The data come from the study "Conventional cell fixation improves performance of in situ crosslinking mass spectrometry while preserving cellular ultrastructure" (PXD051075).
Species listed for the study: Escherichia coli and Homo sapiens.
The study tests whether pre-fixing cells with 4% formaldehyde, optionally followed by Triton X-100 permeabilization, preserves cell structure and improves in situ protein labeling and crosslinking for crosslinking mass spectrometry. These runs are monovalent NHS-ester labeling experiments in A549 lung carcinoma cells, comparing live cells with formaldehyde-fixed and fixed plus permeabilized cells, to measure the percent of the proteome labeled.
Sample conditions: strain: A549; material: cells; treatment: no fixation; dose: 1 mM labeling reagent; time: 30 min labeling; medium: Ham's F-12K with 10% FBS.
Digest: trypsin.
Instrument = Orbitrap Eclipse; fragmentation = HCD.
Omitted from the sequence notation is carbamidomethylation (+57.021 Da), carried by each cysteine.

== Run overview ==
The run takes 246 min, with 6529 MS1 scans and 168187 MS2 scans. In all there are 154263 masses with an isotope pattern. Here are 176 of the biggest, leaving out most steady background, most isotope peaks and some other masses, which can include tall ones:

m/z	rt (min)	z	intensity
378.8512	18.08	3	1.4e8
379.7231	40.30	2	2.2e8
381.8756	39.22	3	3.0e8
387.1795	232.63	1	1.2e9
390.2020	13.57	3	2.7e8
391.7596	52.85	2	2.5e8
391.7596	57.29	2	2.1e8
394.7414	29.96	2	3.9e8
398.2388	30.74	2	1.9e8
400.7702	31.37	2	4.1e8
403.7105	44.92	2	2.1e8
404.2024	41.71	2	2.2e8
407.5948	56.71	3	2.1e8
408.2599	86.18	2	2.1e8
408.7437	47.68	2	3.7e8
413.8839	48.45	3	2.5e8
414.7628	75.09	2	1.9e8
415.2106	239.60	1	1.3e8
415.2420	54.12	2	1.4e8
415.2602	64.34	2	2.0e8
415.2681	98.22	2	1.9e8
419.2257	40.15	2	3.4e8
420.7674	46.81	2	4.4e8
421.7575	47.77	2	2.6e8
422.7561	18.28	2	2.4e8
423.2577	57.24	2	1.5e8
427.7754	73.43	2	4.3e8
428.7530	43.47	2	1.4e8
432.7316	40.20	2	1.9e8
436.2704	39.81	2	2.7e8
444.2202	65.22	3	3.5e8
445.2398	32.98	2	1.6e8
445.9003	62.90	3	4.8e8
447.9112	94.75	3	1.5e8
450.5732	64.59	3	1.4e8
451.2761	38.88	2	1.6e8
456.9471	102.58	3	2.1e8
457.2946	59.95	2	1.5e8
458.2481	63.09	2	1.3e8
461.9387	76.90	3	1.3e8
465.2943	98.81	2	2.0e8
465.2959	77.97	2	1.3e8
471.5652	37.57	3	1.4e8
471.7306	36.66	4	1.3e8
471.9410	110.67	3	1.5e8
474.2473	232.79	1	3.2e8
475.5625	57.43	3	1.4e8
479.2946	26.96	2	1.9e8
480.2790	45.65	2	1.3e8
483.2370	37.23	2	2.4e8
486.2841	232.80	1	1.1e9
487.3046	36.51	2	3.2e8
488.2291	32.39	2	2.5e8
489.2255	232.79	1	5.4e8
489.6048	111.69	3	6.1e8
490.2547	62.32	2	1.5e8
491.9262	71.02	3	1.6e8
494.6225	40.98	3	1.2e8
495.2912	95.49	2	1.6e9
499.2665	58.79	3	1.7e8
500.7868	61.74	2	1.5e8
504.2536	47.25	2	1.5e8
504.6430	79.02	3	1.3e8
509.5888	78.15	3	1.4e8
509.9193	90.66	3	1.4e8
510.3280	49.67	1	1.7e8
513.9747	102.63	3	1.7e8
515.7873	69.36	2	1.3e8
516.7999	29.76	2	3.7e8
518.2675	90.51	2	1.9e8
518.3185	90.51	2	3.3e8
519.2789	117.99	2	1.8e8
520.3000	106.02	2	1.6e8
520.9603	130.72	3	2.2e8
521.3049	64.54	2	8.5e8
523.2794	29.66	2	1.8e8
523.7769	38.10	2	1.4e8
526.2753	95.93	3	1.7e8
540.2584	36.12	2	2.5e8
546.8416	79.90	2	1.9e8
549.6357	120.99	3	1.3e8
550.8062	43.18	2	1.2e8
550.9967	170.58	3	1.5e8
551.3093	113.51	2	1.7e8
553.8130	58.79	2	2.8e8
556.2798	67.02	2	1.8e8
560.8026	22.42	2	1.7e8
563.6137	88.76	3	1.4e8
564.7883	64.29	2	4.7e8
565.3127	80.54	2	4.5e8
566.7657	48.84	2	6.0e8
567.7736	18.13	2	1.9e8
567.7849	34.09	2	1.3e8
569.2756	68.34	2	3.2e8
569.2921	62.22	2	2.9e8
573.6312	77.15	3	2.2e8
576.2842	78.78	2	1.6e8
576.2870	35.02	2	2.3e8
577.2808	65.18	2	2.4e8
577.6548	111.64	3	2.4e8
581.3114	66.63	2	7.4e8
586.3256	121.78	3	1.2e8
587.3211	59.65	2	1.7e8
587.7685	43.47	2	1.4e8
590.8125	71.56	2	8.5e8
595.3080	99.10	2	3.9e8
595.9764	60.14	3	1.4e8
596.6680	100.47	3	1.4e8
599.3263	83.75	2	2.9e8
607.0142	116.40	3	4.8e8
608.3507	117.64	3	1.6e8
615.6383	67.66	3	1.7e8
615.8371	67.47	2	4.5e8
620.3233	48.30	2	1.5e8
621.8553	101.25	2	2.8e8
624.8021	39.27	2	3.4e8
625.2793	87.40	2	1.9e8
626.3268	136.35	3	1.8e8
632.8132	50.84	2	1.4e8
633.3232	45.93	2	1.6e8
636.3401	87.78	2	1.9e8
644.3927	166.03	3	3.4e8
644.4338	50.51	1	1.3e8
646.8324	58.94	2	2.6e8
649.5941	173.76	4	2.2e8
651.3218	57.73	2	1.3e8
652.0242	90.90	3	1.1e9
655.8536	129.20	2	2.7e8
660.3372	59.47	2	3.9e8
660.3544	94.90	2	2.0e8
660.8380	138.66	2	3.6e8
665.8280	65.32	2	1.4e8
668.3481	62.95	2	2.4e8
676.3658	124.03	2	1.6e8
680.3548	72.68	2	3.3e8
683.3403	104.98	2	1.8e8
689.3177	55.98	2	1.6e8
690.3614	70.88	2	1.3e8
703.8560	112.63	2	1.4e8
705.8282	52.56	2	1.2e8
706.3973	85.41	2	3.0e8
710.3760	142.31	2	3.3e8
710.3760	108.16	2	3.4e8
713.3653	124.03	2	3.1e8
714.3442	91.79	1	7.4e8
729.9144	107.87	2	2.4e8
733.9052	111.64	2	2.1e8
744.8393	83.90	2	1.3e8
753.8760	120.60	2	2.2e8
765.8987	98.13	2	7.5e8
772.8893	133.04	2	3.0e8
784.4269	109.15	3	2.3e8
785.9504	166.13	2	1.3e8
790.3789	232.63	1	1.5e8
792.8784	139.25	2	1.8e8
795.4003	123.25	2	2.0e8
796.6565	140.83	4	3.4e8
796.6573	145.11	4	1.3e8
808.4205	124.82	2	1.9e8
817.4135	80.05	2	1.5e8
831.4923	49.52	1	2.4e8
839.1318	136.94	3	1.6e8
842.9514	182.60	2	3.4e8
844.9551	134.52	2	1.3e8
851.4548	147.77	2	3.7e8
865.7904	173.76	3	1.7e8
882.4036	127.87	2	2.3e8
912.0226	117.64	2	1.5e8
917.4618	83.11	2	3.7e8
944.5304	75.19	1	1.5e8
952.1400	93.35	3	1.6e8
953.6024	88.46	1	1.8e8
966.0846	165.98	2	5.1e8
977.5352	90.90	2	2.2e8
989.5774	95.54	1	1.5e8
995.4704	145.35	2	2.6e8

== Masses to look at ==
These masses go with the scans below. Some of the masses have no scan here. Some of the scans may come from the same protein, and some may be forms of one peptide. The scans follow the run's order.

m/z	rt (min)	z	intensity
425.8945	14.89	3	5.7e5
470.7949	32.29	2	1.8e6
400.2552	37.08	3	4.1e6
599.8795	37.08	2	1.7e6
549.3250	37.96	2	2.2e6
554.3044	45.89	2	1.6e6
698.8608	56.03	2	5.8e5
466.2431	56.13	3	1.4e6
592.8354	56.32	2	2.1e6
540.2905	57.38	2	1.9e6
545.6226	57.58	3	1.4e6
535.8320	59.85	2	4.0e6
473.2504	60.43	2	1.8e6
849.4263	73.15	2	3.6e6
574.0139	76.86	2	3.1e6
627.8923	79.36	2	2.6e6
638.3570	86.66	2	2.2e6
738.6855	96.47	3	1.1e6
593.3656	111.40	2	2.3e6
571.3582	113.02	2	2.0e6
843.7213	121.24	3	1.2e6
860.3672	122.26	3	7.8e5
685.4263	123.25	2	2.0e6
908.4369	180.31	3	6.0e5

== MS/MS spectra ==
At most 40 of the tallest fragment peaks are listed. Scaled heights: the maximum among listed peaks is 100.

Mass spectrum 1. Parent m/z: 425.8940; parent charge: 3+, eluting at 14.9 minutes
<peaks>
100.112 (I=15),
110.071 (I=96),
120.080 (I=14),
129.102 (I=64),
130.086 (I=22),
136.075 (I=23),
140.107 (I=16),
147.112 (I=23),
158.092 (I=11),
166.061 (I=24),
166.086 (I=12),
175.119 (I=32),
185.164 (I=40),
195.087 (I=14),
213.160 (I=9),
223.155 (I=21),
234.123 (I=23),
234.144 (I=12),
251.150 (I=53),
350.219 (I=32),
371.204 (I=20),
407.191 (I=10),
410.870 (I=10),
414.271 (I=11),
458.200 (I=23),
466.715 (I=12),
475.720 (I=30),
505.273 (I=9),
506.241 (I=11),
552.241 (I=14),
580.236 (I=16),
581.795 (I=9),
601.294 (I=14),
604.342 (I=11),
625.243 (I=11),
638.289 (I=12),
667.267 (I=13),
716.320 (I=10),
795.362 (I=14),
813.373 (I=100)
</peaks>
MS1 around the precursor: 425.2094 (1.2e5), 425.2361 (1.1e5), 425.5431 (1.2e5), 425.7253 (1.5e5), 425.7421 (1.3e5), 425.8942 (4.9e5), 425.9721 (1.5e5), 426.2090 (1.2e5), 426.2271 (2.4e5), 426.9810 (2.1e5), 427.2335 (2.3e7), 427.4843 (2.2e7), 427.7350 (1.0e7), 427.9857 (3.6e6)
Explained peaks:
147.112 → y1 +K
234.144 → y2 +S
371.204 → y3 +H
601.294 → y5 +TE
716.320 → y6 +D
813.373 → y7 +P
407.191 → y7++
475.720 → y8++ +H
581.795 → y10++ +VL
213.160 → b2 +IV
129.102 → y1-H2O
130.086 → y1-NH3
795.362 → y7-H2O
466.715 → y8-H2O++
185.164 → a2
223.155 → int. LH-CO
251.150 → int. LH
350.219 → int. VLH
580.236 → int. PDTEH
667.267 → int. PDTEHS
110.071 → imm H
What it could be:
* IVLHPDTEHSK	high

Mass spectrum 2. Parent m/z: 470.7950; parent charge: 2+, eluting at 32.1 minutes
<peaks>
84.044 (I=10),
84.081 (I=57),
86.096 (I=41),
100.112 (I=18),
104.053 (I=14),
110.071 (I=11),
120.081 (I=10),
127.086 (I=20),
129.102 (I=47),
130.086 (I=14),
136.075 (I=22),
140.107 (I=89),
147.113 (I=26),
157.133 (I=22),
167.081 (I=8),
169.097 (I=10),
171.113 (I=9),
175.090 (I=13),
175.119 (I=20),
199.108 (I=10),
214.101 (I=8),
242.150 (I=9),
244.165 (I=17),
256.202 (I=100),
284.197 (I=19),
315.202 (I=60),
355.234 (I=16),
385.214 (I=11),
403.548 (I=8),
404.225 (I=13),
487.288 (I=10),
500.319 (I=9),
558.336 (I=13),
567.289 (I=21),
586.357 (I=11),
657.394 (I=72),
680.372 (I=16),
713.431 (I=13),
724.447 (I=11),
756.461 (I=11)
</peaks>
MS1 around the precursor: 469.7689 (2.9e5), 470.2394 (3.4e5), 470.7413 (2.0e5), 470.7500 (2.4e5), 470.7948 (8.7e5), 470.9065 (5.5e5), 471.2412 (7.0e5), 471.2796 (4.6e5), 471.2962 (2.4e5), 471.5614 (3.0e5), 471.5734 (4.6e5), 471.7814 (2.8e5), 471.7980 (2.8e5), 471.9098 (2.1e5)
Explained peaks:
147.113 → y1 +K
315.202 → y3 +PA
586.357 → y5 +K(+56.03)S
657.394 → y6 +A
756.461 → y7 +V
284.197 → b2 +K(+56.03)V
355.234 → b3 +A
129.102 → y1-H2O
130.086 → y1-NH3
157.133 → a1
256.202 → a2
84.081 → imm K-NH3
What it could be:
* K(+56.03)VAK(+56.03)SPAK	fairly high

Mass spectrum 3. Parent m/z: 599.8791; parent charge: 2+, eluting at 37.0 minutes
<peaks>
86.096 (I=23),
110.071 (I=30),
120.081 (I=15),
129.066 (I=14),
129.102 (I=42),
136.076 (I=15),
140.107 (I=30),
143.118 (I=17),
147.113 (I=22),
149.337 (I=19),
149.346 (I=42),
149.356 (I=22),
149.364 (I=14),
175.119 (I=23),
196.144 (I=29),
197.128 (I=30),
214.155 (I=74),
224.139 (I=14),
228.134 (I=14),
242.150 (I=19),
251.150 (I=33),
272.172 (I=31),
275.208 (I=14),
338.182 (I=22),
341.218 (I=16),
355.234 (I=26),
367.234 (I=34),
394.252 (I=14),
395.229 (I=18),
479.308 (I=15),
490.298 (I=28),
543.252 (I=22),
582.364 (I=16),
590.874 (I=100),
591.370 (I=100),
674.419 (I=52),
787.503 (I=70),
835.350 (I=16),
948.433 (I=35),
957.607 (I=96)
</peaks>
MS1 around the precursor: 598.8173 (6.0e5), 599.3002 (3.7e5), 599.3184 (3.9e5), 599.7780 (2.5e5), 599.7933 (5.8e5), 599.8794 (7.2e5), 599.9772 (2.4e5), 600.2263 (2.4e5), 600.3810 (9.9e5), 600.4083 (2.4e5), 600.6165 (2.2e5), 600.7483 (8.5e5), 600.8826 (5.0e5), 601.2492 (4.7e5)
Explained peaks:
147.113 → y1 +K
275.208 → y2 +K
490.298 → y4 +TN
674.419 → y5 +K(+56.03)
787.503 → y6 +I
394.252 → y6++
957.607 → y8 +GI
479.308 → y8++
242.150 → b2 +QI
355.234 → b6++
129.102 → y1-H2O
224.139 → b2-H2O
395.229 → b4-NH3
214.155 → a2
590.874 → p-H2O++
591.370 → p-NH3++
86.096 → imm L/I
What it could be:
* QIGIIK(+56.03)TNKK	fairly high

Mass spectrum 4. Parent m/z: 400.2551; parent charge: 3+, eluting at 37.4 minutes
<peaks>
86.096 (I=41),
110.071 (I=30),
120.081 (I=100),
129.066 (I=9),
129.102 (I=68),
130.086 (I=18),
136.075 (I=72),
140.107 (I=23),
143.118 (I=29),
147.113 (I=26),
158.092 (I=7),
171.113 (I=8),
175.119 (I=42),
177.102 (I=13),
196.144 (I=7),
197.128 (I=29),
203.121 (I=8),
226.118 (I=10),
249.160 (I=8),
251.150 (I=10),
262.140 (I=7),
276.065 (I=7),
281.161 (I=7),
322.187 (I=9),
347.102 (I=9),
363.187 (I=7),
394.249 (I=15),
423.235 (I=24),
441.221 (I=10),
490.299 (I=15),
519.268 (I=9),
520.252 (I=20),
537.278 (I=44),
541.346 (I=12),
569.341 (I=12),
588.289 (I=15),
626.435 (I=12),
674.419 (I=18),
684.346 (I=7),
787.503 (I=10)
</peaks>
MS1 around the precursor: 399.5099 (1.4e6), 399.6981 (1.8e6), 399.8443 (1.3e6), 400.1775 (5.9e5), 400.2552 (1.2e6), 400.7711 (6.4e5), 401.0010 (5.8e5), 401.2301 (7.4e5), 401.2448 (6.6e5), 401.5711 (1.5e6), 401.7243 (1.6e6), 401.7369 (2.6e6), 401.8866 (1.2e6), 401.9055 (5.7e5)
Explained peaks:
147.113 → y1 +K
490.299 → y4 +TNK
674.419 → y5 +K(+56.03)
787.503 → y6 +I
129.102 → y1-H2O
130.086 → y1-NH3
281.161 → b3-H2O
86.096 → imm L/I
What it could be:
* QIGIIK(+56.03)TNKK	low

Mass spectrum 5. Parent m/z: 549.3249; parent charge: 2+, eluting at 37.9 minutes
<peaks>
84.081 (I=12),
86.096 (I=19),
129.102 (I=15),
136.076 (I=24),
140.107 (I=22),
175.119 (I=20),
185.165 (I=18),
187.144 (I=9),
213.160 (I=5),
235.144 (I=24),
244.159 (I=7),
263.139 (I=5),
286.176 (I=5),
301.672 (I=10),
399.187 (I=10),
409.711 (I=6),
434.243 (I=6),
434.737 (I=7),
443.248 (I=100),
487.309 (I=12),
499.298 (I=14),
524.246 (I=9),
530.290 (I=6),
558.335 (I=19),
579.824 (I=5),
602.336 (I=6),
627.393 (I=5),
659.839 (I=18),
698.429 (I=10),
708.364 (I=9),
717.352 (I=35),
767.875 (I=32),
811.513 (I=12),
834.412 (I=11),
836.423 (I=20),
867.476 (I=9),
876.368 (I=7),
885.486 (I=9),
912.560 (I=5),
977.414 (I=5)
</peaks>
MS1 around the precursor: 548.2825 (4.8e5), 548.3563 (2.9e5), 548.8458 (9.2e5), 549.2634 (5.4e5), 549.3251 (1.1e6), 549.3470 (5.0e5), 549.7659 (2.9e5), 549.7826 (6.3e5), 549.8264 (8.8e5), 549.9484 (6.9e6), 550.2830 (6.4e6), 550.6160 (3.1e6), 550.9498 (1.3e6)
Explained peaks: no ion series assigned
What it could be: no reliable match

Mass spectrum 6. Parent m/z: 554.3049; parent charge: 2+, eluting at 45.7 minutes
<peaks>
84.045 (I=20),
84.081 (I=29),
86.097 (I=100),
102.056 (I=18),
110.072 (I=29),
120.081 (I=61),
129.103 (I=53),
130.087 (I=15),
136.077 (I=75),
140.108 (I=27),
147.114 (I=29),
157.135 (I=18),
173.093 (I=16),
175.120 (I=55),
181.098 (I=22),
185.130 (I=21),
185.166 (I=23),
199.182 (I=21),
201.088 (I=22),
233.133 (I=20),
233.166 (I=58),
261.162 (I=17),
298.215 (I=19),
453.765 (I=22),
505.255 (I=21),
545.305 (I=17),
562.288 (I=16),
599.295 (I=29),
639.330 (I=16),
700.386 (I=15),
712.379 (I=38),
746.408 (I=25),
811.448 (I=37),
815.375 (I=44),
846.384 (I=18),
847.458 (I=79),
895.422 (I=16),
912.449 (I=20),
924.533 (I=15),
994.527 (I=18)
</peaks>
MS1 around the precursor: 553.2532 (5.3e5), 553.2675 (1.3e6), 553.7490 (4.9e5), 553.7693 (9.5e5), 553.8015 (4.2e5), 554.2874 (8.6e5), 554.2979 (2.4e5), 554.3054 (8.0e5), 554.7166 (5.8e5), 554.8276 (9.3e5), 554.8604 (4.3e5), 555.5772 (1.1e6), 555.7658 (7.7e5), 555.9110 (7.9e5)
Explained peaks:
147.114 → y1 +K
562.288 → y5
746.408 → y6 +K(+56.03)
847.458 → y7 +T
994.527 → y8 +F
261.162 → b2 +LF
129.103 → y1-H2O
130.087 → y1-NH3
233.166 → a2
545.305 → p-H2O++
84.045 → imm E-H2O
84.081 → imm K-NH3
86.097 → imm L/I
102.056 → imm E
120.081 → imm F
What it could be:
* LFTK(+56.03)QTGEK	fairly high

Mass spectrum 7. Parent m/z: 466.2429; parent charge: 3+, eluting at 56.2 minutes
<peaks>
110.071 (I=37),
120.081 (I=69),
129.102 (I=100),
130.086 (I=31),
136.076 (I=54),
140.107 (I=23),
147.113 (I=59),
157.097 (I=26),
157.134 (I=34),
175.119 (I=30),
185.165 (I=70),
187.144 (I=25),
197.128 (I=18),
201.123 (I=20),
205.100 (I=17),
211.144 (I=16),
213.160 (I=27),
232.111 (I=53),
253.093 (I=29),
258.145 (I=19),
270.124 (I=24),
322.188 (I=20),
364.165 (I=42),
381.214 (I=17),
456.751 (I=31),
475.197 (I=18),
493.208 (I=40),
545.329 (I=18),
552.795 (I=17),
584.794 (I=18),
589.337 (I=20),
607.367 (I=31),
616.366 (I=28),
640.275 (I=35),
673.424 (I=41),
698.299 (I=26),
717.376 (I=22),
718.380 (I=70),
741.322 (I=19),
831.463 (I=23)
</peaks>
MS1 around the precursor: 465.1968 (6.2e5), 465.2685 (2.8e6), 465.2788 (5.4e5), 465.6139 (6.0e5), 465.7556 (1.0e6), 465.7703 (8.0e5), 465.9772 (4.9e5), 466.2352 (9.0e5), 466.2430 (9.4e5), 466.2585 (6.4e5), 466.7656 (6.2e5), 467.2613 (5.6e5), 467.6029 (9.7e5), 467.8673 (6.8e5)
Explained peaks:
147.113 → y1 +K
364.165 → y3 +GC
493.208 → y4 +E
640.275 → y5 +F
741.322 → y6 +T
129.102 → y1-H2O
130.086 → y1-NH3
475.197 → y4-H2O
157.134 → a2
120.081 → imm F
What it could be:
* ALKEITTFEGCK	fairly high

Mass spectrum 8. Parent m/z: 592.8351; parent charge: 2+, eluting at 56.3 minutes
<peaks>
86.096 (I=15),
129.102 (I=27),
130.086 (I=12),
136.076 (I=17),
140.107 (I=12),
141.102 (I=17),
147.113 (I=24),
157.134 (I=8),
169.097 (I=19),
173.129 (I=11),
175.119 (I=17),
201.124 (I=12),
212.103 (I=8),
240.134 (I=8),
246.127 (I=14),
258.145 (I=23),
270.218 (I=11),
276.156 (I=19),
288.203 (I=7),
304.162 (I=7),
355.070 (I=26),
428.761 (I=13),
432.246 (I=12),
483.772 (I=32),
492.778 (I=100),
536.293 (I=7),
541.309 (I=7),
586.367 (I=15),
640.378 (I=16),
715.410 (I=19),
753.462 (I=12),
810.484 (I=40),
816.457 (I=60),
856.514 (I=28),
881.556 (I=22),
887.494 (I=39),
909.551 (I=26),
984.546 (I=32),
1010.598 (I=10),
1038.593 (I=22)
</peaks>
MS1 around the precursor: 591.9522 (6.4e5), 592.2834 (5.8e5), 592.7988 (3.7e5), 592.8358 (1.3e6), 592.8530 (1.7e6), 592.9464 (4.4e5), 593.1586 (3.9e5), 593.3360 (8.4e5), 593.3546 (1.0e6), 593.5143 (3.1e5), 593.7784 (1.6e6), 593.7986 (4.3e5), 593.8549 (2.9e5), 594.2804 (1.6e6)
Explained peaks:
175.119 → y1 +R
288.203 → y2 +L
586.367 → y4 +NK(+56.03)
715.410 → y5 +E
816.457 → y6 +T
887.494 → y7 +A
984.546 → y8 +P
492.778 → y8++
536.293 → y9++ +S
201.124 → b2 +LS
483.772 → y8-H2O++
173.129 → a2
141.102 → int. PA-CO
169.097 → int. PA
86.096 → imm L/I
What it could be:
* LSPATENK(+56.03)LR	fairly high

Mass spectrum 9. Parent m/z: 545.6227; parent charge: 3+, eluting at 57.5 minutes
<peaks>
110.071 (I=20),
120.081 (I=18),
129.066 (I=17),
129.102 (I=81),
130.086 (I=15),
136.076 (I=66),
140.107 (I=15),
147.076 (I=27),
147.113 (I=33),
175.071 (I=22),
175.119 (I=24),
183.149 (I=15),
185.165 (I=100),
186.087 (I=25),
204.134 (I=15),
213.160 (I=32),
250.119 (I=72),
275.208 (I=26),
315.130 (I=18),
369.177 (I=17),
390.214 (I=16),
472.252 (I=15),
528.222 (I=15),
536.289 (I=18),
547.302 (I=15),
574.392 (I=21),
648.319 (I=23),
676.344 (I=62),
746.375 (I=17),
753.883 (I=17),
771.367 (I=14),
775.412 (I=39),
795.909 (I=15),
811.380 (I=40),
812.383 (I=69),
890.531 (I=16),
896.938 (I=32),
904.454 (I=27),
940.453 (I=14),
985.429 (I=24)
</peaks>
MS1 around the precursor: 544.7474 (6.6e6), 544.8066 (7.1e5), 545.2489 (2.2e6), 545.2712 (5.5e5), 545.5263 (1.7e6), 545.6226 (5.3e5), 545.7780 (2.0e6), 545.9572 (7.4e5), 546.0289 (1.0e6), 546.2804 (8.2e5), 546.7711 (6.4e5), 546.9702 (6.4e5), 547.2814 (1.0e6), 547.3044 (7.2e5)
Explained peaks:
147.113 → y1 +K
771.367 → y6
753.883 → y13++
129.102 → y1-H2O
130.086 → y1-NH3
390.214 → y3-H2O
110.071 → imm H
120.081 → imm F
What it could be:
* KPISTHTVDFTFNK	low

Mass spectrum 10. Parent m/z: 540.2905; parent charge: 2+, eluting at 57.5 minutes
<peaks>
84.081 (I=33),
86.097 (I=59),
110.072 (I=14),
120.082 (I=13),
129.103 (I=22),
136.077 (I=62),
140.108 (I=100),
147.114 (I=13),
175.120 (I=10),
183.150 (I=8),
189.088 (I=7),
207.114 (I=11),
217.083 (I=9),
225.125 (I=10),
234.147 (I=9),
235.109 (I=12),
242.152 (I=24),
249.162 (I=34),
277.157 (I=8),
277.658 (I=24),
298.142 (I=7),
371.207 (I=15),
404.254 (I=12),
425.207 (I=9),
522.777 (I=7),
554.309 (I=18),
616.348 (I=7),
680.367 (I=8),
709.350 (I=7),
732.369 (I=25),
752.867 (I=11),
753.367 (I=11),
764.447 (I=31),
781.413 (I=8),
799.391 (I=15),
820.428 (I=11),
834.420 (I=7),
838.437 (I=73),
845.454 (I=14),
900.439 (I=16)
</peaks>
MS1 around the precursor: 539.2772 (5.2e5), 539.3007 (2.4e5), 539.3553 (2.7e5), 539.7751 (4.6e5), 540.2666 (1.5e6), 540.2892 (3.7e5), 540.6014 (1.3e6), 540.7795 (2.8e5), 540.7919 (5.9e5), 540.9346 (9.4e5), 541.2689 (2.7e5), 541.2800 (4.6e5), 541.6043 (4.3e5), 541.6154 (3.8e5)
Explained peaks:
147.114 → y1 +K
404.254 → y4 +SGL
680.367 → y6 +FE
781.413 → y7 +T
838.437 → y8 +G
242.152 → b2 +GK(+56.03)
129.103 → y1-H2O
820.428 → y8-H2O
225.125 → b2-NH3
84.081 → imm K-NH3
86.097 → imm L/I
120.082 → imm F
What it could be:
* GK(+56.03)GTFESGLK	fairly high

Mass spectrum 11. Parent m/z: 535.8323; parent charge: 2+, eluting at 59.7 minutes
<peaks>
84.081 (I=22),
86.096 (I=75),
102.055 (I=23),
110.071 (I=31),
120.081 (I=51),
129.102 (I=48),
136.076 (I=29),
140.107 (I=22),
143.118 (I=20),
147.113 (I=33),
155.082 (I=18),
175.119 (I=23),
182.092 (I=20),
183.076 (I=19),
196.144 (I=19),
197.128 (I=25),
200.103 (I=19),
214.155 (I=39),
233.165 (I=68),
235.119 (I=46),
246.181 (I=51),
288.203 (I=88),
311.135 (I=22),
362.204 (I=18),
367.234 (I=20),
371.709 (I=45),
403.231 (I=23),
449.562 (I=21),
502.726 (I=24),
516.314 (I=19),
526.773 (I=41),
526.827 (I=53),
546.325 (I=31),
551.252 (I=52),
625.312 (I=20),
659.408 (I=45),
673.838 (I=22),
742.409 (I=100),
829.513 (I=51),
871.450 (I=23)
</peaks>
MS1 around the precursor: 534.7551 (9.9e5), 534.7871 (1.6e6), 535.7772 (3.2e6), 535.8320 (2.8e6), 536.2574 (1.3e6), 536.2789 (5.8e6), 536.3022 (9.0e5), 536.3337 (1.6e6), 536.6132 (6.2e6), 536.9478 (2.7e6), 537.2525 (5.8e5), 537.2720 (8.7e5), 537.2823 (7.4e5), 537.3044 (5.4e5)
Relative to scan 3, the neutral mass is about 128.09 Da lighter. Recurring here: scan 3's y1. Moved by the same mass: that scan's y4 to 362.204 (y3 here), y5 to 546.325 (y4 here), y6 to 659.408 (y5 here), y8 to 829.513 (y7 here).
Explained peaks:
147.113 → y1 +K
362.204 → y3 +TN
546.325 → y4 +K(+56.03)
659.408 → y5 +I
829.513 → y7 +GI
129.102 → y1-H2O
214.155 → a2
526.827 → p-H2O++
84.081 → imm K-NH3
86.096 → imm L/I
What it could be:
* QIGIIK(+56.03)TNK	fairly high

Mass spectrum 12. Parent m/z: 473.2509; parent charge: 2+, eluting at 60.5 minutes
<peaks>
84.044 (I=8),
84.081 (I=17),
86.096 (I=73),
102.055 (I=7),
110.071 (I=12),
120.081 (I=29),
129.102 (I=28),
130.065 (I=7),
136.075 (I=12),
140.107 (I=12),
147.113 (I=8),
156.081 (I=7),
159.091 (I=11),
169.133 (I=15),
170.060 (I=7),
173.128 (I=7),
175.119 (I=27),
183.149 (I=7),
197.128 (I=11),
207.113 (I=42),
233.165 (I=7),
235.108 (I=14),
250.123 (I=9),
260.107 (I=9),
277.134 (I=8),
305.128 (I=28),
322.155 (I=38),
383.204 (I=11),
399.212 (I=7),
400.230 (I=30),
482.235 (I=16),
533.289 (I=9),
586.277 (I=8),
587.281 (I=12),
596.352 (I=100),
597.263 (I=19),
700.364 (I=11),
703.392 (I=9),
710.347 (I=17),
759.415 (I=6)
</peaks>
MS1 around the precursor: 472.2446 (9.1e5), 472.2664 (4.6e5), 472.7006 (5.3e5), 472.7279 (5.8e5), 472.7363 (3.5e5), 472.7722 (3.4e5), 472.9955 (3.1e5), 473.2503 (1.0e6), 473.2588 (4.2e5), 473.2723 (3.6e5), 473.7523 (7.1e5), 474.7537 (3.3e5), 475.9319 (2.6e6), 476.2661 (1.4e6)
Explained peaks:
175.119 → y1 +R
400.230 → y3 +PQ
596.352 → y5 +PV
759.415 → y6 +Y
383.204 → y3-NH3
322.155 → a2
84.044 → imm Q-NH3
136.075 → imm Y
159.091 → imm W
What it could be:
* WYPVPQR	fairly high

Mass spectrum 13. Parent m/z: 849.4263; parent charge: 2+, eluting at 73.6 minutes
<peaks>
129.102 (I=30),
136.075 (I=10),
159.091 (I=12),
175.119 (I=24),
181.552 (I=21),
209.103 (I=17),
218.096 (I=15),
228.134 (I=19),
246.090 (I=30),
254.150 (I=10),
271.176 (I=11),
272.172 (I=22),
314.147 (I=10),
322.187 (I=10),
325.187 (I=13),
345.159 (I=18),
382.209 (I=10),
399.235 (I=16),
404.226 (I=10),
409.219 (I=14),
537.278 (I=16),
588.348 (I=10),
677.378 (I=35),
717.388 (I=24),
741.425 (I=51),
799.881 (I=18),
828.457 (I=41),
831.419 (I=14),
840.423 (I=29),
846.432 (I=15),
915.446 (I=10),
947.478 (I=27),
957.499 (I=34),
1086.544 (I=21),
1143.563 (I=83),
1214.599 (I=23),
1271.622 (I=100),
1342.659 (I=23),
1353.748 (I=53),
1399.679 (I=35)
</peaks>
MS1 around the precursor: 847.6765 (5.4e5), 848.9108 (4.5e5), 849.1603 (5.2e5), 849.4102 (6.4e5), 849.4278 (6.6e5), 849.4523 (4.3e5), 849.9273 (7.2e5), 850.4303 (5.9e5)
Explained peaks:
175.119 → y1 +R
272.172 → y2 +P
741.425 → y7
828.457 → y8 +S
957.499 → y9 +E
1086.544 → y10 +E
1143.563 → y11 +G
1214.599 → y12 +A
1271.622 → y13 +G
1342.659 → y14 +A
1399.679 → y15 +G
228.134 → b3 +GLG
409.219 → b6-H2O
537.278 → b8-H2O
840.423 → p-H2O++
What it could be:
* GLGAGAGAGEESPATSLPR	high

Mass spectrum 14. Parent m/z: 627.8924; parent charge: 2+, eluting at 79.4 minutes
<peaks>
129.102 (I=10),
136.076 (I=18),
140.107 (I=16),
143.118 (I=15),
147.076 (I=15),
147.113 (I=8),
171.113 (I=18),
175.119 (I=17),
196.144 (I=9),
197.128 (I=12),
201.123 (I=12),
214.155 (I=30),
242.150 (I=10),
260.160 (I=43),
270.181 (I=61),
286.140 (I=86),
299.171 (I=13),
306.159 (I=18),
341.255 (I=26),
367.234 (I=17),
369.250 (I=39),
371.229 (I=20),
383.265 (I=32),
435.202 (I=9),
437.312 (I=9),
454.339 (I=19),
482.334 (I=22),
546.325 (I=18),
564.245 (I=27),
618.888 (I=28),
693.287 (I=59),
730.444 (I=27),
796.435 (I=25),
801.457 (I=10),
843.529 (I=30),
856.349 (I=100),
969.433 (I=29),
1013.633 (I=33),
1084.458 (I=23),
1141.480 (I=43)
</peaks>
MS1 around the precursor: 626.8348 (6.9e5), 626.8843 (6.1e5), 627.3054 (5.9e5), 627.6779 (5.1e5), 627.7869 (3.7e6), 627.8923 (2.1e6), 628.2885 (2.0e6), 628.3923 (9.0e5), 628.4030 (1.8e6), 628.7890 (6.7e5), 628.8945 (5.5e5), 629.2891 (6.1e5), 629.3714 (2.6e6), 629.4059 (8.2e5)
Compared with scan 3, the neutral mass is about 56.03 Da heavier. Shared peaks include scan 3's b2 and y1. Shifted by that mass: that scan's y4 to 546.325, y5 to 730.444, y6 to 843.529, y8 to 1013.633.
Explained peaks:
147.113 → y1 +K
546.325 → y4 +TNK(+56.03)
730.444 → y5 +K(+56.03)
843.529 → y6 +I
1013.633 → y8 +GI
242.150 → b2 +QI
299.171 → b3 +G
129.102 → y1-H2O
214.155 → a2
618.888 → p-H2O++
What it could be:
* QIGIIK(+56.03)TNK(+56.03)K	fairly high

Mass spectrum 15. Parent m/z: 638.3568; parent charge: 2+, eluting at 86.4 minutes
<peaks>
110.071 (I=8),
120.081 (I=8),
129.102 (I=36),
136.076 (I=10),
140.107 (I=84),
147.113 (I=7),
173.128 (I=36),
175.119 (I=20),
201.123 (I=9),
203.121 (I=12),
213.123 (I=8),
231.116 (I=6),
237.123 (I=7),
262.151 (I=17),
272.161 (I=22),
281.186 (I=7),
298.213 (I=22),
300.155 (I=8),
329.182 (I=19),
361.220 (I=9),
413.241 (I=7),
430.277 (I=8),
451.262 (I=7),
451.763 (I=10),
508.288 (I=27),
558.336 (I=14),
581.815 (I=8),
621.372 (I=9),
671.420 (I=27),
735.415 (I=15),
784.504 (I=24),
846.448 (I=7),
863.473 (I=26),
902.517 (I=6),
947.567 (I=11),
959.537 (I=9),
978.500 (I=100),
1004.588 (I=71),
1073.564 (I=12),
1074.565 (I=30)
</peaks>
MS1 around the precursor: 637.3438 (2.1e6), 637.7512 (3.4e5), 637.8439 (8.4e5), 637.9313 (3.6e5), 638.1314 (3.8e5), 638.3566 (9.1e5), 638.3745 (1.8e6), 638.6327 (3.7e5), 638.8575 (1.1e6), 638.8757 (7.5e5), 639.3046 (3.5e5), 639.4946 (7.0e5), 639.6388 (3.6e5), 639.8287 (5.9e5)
Explained peaks:
175.119 → y1 +R
262.151 → y2 +S
361.220 → y3 +V
508.288 → y4 +F
621.372 → y5 +I
735.415 → y6 +N
863.473 → y7 +Q
978.500 → y8 +D
581.815 → y9++ +K(+56.03)
298.213 → b2 +LK(+56.03)
413.241 → b3 +D
846.448 → y7-NH3
281.186 → b2-NH3
120.081 → imm F
What it could be:
* LK(+56.03)DQNIFVSR	fairly high

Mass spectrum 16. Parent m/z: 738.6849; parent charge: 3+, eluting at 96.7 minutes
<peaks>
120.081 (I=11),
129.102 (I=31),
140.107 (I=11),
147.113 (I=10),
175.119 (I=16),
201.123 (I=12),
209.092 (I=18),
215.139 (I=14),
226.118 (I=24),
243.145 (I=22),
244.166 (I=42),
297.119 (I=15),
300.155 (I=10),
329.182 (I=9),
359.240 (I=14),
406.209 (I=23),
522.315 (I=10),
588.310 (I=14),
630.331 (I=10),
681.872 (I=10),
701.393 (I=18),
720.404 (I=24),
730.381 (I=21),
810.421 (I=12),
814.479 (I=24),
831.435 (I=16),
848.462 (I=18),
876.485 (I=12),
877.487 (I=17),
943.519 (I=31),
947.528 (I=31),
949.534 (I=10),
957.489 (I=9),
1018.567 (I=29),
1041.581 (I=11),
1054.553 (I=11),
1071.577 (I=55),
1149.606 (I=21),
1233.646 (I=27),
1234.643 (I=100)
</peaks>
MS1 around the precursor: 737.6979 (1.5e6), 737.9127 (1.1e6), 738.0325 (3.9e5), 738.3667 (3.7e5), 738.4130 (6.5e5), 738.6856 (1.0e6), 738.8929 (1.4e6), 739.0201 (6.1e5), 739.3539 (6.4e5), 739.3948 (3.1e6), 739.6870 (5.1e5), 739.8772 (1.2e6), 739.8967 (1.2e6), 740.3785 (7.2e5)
Explained peaks:
175.119 → y1 +R
522.315 → y4 +PLH
810.421 → y7 +SNS
957.489 → y8 +F
297.119 → b3-H2O
120.081 → imm F
What it could be:
* EGQEDQGLTK(+56.03)DFSNSPLHR	very low

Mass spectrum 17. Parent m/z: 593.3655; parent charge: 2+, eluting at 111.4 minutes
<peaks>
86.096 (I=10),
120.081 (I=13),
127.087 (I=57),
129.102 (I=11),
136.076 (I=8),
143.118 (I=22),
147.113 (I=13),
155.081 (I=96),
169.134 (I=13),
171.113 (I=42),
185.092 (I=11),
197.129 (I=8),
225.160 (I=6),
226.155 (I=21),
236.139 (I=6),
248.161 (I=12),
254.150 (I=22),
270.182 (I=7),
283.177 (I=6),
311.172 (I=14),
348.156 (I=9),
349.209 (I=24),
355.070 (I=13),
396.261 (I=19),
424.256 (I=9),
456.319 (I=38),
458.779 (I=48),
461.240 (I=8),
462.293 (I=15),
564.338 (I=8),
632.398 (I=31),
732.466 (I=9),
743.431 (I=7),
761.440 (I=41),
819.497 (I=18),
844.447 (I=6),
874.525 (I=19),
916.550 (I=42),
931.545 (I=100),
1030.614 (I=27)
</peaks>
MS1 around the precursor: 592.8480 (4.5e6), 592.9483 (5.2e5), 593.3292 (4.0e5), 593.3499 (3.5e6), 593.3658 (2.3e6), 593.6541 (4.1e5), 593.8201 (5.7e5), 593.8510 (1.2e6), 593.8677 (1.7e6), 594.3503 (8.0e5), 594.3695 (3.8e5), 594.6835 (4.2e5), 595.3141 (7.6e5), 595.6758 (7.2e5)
Explained peaks:
147.113 → y1 +K
456.319 → y4 +PLV
732.466 → y6 +YI
819.497 → y7 +S
916.550 → y8 +P
458.779 → y8++
171.113 → b2 +AV
270.182 → b3 +V
129.102 → y1-H2O
143.118 → a2
348.156 → int. PSY
461.240 → int. PSYI
86.096 → imm L/I
136.076 → imm Y
What it could be:
* AVVPSYIPLVK	high
Probably mixed in: GPVGLEGLLTTK, charge 2, m/z 592.85; its peaks: b2 155.081, y2 248.161, b3 254.150, b4 311.172, y3 349.209, b5 424.256, y4 462.293, y6 632.398, y7 761.440, y8 874.525, y9 931.545, y10 1030.614

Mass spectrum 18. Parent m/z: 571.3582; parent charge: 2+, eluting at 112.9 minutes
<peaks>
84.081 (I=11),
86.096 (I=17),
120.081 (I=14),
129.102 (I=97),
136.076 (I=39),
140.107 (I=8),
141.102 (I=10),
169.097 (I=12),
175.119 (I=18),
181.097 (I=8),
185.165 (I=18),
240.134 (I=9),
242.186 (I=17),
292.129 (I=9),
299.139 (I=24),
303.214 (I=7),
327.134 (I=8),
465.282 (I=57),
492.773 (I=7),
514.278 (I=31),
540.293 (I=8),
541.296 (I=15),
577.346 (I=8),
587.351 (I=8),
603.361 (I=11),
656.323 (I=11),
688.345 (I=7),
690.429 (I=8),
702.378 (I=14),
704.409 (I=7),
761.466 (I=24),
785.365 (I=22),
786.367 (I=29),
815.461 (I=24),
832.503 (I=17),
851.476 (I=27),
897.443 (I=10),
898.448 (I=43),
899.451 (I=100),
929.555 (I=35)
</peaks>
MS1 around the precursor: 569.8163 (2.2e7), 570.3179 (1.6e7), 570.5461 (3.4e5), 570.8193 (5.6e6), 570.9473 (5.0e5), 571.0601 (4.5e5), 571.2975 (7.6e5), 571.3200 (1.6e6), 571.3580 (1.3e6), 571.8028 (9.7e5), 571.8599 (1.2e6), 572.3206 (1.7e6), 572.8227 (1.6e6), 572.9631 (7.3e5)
Explained peaks:
175.119 → y1 +R
577.346 → y4 +K(+56.03)AF
690.429 → y5 +L
761.466 → y6 +A
832.503 → y7 +A
929.555 → y8 +P
465.282 → y8++
185.165 → a2
240.134 → int. PAA
86.096 → imm L/I
120.081 → imm F
What it could be:
* VIPAALK(+56.03)AFR	fairly high

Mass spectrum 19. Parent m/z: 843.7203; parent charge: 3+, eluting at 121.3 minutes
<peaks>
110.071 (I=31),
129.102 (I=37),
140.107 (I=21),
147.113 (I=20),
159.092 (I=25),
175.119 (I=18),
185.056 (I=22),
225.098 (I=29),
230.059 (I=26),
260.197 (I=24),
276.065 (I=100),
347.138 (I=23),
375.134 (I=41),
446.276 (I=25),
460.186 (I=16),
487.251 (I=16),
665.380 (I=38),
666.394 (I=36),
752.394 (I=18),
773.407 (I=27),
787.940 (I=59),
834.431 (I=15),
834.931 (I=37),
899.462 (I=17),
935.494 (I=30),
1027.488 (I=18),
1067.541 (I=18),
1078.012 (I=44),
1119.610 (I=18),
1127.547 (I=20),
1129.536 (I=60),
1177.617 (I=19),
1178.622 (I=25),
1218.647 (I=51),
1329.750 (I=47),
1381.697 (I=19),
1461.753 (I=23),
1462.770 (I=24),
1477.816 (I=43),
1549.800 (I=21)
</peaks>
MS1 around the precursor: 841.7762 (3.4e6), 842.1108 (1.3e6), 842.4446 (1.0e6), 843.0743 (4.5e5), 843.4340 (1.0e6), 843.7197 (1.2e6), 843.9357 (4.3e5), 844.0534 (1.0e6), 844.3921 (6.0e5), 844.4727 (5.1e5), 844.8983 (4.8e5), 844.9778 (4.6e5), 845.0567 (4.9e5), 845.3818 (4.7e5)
Explained peaks:
147.113 → y1 +K
260.197 → y2 +L
446.276 → y3 +W
1067.541 → y8
1381.697 → y11 +ADK
1027.488 → y17++
1078.012 → y18++ +T
1127.547 → y19++ +V
276.065 → b2 +CD
375.134 → b3 +V
129.102 → y1-H2O
1177.617 → y9-H2O
1462.770 → y12-H2O
347.138 → a3
159.092 → imm W
1178.622 → y9-H2O 13C
What it could be:
* CDVTDNQSEVADKTEDYLWLK	fairly high

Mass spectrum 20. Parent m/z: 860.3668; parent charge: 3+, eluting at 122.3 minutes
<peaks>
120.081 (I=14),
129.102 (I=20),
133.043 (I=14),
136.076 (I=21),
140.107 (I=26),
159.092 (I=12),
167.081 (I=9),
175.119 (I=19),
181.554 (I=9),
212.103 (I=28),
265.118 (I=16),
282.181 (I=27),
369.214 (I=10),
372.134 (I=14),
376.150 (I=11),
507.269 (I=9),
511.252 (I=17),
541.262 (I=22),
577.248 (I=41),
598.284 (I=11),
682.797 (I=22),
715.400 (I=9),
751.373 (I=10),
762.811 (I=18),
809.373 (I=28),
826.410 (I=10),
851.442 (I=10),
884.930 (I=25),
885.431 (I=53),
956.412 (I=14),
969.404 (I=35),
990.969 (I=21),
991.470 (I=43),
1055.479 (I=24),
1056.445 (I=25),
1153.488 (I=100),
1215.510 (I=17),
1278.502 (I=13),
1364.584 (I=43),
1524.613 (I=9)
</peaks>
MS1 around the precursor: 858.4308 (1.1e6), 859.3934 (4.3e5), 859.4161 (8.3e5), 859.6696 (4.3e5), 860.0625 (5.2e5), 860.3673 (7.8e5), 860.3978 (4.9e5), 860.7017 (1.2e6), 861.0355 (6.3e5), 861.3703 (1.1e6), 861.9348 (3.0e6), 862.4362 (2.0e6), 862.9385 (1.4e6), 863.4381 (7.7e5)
Explained peaks:
175.119 → y1 +R
507.269 → y4 +NFA
809.373 → y7 +GNM
969.404 → y8 +C
1056.445 → y9 +S
1153.488 → y10 +P
577.248 → y10++
1364.584 → y12 +PN
682.797 → y12++
1524.613 → y13 +C
762.811 → y13++
511.252 → b5
598.284 → b6 +S
956.412 → b9 +GDW
1055.479 → b10 +V
1215.510 → b11 +C
212.103 → int. PN
282.181 → int. PK(+56.03)
369.214 → int. PK(+56.03)S
372.134 → int. CPN
541.262 → int. PK(+56.03)SGD
120.081 → imm F
133.043 → imm C(cam)
159.092 → imm W
What it could be:
* GGDPK(+56.03)SGDWVCPNPSCGNMNFAR	medium

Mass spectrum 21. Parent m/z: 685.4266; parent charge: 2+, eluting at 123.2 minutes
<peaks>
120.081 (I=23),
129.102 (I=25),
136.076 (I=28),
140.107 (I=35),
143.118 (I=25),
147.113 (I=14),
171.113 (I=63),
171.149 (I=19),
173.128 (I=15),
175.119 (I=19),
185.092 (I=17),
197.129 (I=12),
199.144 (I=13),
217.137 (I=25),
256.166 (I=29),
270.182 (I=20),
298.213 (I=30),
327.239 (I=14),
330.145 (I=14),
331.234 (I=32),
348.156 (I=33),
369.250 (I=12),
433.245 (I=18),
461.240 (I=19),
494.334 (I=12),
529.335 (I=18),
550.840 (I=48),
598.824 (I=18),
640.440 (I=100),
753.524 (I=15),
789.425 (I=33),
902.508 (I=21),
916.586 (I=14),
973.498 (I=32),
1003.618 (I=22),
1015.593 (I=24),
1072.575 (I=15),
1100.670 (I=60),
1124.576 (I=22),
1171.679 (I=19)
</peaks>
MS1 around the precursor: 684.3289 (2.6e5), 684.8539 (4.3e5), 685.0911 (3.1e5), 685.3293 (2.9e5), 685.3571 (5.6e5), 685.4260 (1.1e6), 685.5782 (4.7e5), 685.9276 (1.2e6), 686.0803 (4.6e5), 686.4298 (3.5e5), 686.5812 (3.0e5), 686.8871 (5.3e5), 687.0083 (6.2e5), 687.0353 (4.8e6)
Relative to scan 17, the neutral mass is about 184.12 Da heavier. Recurring here: that scan's b2, b3 and y1. Shifted by that mass, divided by the ion's charge: that scan's y4 to 640.440 (y5 here), y6 to 916.586 (y7 here), y7 to 1003.618 (y8 here), y8 to 1100.670 (y9 here), y8++ to 550.840 (y9++ here).
Explained peaks:
147.113 → y1 +K
331.234 → y2 +K(+56.03)
640.440 → y5 +PLV
753.524 → y6 +I
916.586 → y7 +Y
1003.618 → y8 +S
1100.670 → y9 +P
550.840 → y9++
171.113 → b2 +AV
270.182 → b3 +V
129.102 → y1-H2O
143.118 → a2
171.149 → int. VV-CO
185.092 → int. PS
197.129 → int. VP
199.144 → int. VV
330.145 → int. PSY-H2O
348.156 → int. PSY
461.240 → int. PSYI
494.334 → int. PLVK(+56.03)
136.076 → imm Y
What it could be:
* AVVPSYIPLVK(+56.03)K	fairly high

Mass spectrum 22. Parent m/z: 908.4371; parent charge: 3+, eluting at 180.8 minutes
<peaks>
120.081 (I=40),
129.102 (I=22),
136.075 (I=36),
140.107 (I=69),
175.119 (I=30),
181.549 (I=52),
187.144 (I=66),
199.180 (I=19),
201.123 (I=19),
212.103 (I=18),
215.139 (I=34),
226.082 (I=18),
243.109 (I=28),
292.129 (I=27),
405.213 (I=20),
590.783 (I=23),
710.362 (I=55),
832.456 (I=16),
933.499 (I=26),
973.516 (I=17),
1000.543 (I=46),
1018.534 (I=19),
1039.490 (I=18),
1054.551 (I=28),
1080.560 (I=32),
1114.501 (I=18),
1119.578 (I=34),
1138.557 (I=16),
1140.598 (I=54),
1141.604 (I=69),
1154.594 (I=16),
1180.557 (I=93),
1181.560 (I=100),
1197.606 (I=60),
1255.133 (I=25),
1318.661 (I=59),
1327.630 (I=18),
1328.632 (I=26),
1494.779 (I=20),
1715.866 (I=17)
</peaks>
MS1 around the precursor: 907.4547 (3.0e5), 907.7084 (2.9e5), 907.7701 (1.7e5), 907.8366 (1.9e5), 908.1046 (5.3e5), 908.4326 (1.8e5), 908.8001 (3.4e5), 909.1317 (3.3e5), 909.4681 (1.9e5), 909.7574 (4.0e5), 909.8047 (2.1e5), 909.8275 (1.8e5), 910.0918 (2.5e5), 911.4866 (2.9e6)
Explained peaks:
175.119 → y1 +R
710.362 → y6
1180.557 → y10
590.783 → y10++
1327.630 → y11 +F
292.129 → b2 +YQ
405.213 → int. GYK(+56.03)
120.081 → imm F
136.075 → imm Y
1181.560 → y10 13C
1328.632 → y11 13C
What it could be:
* YQTNPCIGYK(+56.03)LFPNCVPSFGFR at M+2	low

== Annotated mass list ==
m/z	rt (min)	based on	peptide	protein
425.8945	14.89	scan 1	IVLHPDTEHSK	RBM28
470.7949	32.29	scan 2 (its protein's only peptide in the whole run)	K(+56.03)VAK(+56.03)SPAK	H1-1 (rests on one peptide)
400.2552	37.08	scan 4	QIGIIK(+56.03)TNKK (only a guess)	TAF15 (or a close relative), if the peptide is right
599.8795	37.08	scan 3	QIGIIK(+56.03)TNKK	TAF15 (or a close relative)
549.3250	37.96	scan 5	unknown	-
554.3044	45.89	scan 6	LFTK(+56.03)QTGEK	SUCLA2
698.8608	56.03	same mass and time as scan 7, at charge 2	ALKEITTFEGCK	RBM28
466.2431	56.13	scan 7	ALKEITTFEGCK	RBM28
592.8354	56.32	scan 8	LSPATENK(+56.03)LR	NUP93
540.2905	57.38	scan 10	GK(+56.03)GTFESGLK	SUCLA2
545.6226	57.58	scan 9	KPISTHTVDFTFNK (uncertain)	ITGB5, if the peptide is right
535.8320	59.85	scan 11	QIGIIK(+56.03)TNK	TAF15 (or a close relative)
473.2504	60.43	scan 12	WYPVPQR	GALNT1 (or a close relative)
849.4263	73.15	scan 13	GLGAGAGAGEESPATSLPR	PGRMC2
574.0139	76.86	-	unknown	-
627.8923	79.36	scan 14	QIGIIK(+56.03)TNK(+56.03)K	TAF15 (or a close relative)
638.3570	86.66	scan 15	LK(+56.03)DQNIFVSR	RBM28
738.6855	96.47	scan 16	EGQEDQGLTK(+56.03)DFSNSPLHR (only a guess)	PTBP3, if the peptide is right
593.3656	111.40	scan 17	AVVPSYIPLVK	CPOX
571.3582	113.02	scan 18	VIPAALK(+56.03)AFR	HDHD5
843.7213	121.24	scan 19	CDVTDNQSEVADKTEDYLWLK	NUP93
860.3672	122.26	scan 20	GGDPK(+56.03)SGDWVCPNPSCGNMNFAR (uncertain)	TAF15, if the peptide is right
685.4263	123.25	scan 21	AVVPSYIPLVK(+56.03)K	CPOX
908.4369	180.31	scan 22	YQTNPCIGYK(+56.03)LFPNCVPSFGFR at M+2 (only a guess)	ITGB5, if the peptide is right

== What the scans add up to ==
- Scans 1, 7 and 15: 3 peptides of RNA-binding protein 28 (RBM28, Q9NW13). These scans cover residues 61-72, 366-376 and 477-486 of its 759 residues.
- Scans 3, 11 and 14: 2 peptides of TATA-binding protein-associated factor 2N (TAF15, Q92804). These scans cover residues 256-265 of its 592 residues. Each could also come from a close relative. Scans 4 and 20 may belong here too.
- Scans 6 and 10: 2 peptides of Succinate--CoA ligase [ADP-forming] subunit beta, mitochondrial (SUCLA2, Q9P2R7). These scans cover residues 107-116 and 140-148 of its 463 residues.
- Scans 8 and 19: 2 peptides of Nuclear pore complex protein Nup93 (NUP93, Q8N1F7). These scans cover residues 363-372 and 397-417 of its 819 residues.
- Scans 17 and 21: 2 peptides of Oxygen-dependent coproporphyrinogen-III oxidase, mitochondrial (CPOX, P36551). These scans cover residues 360-371 of its 454 residues.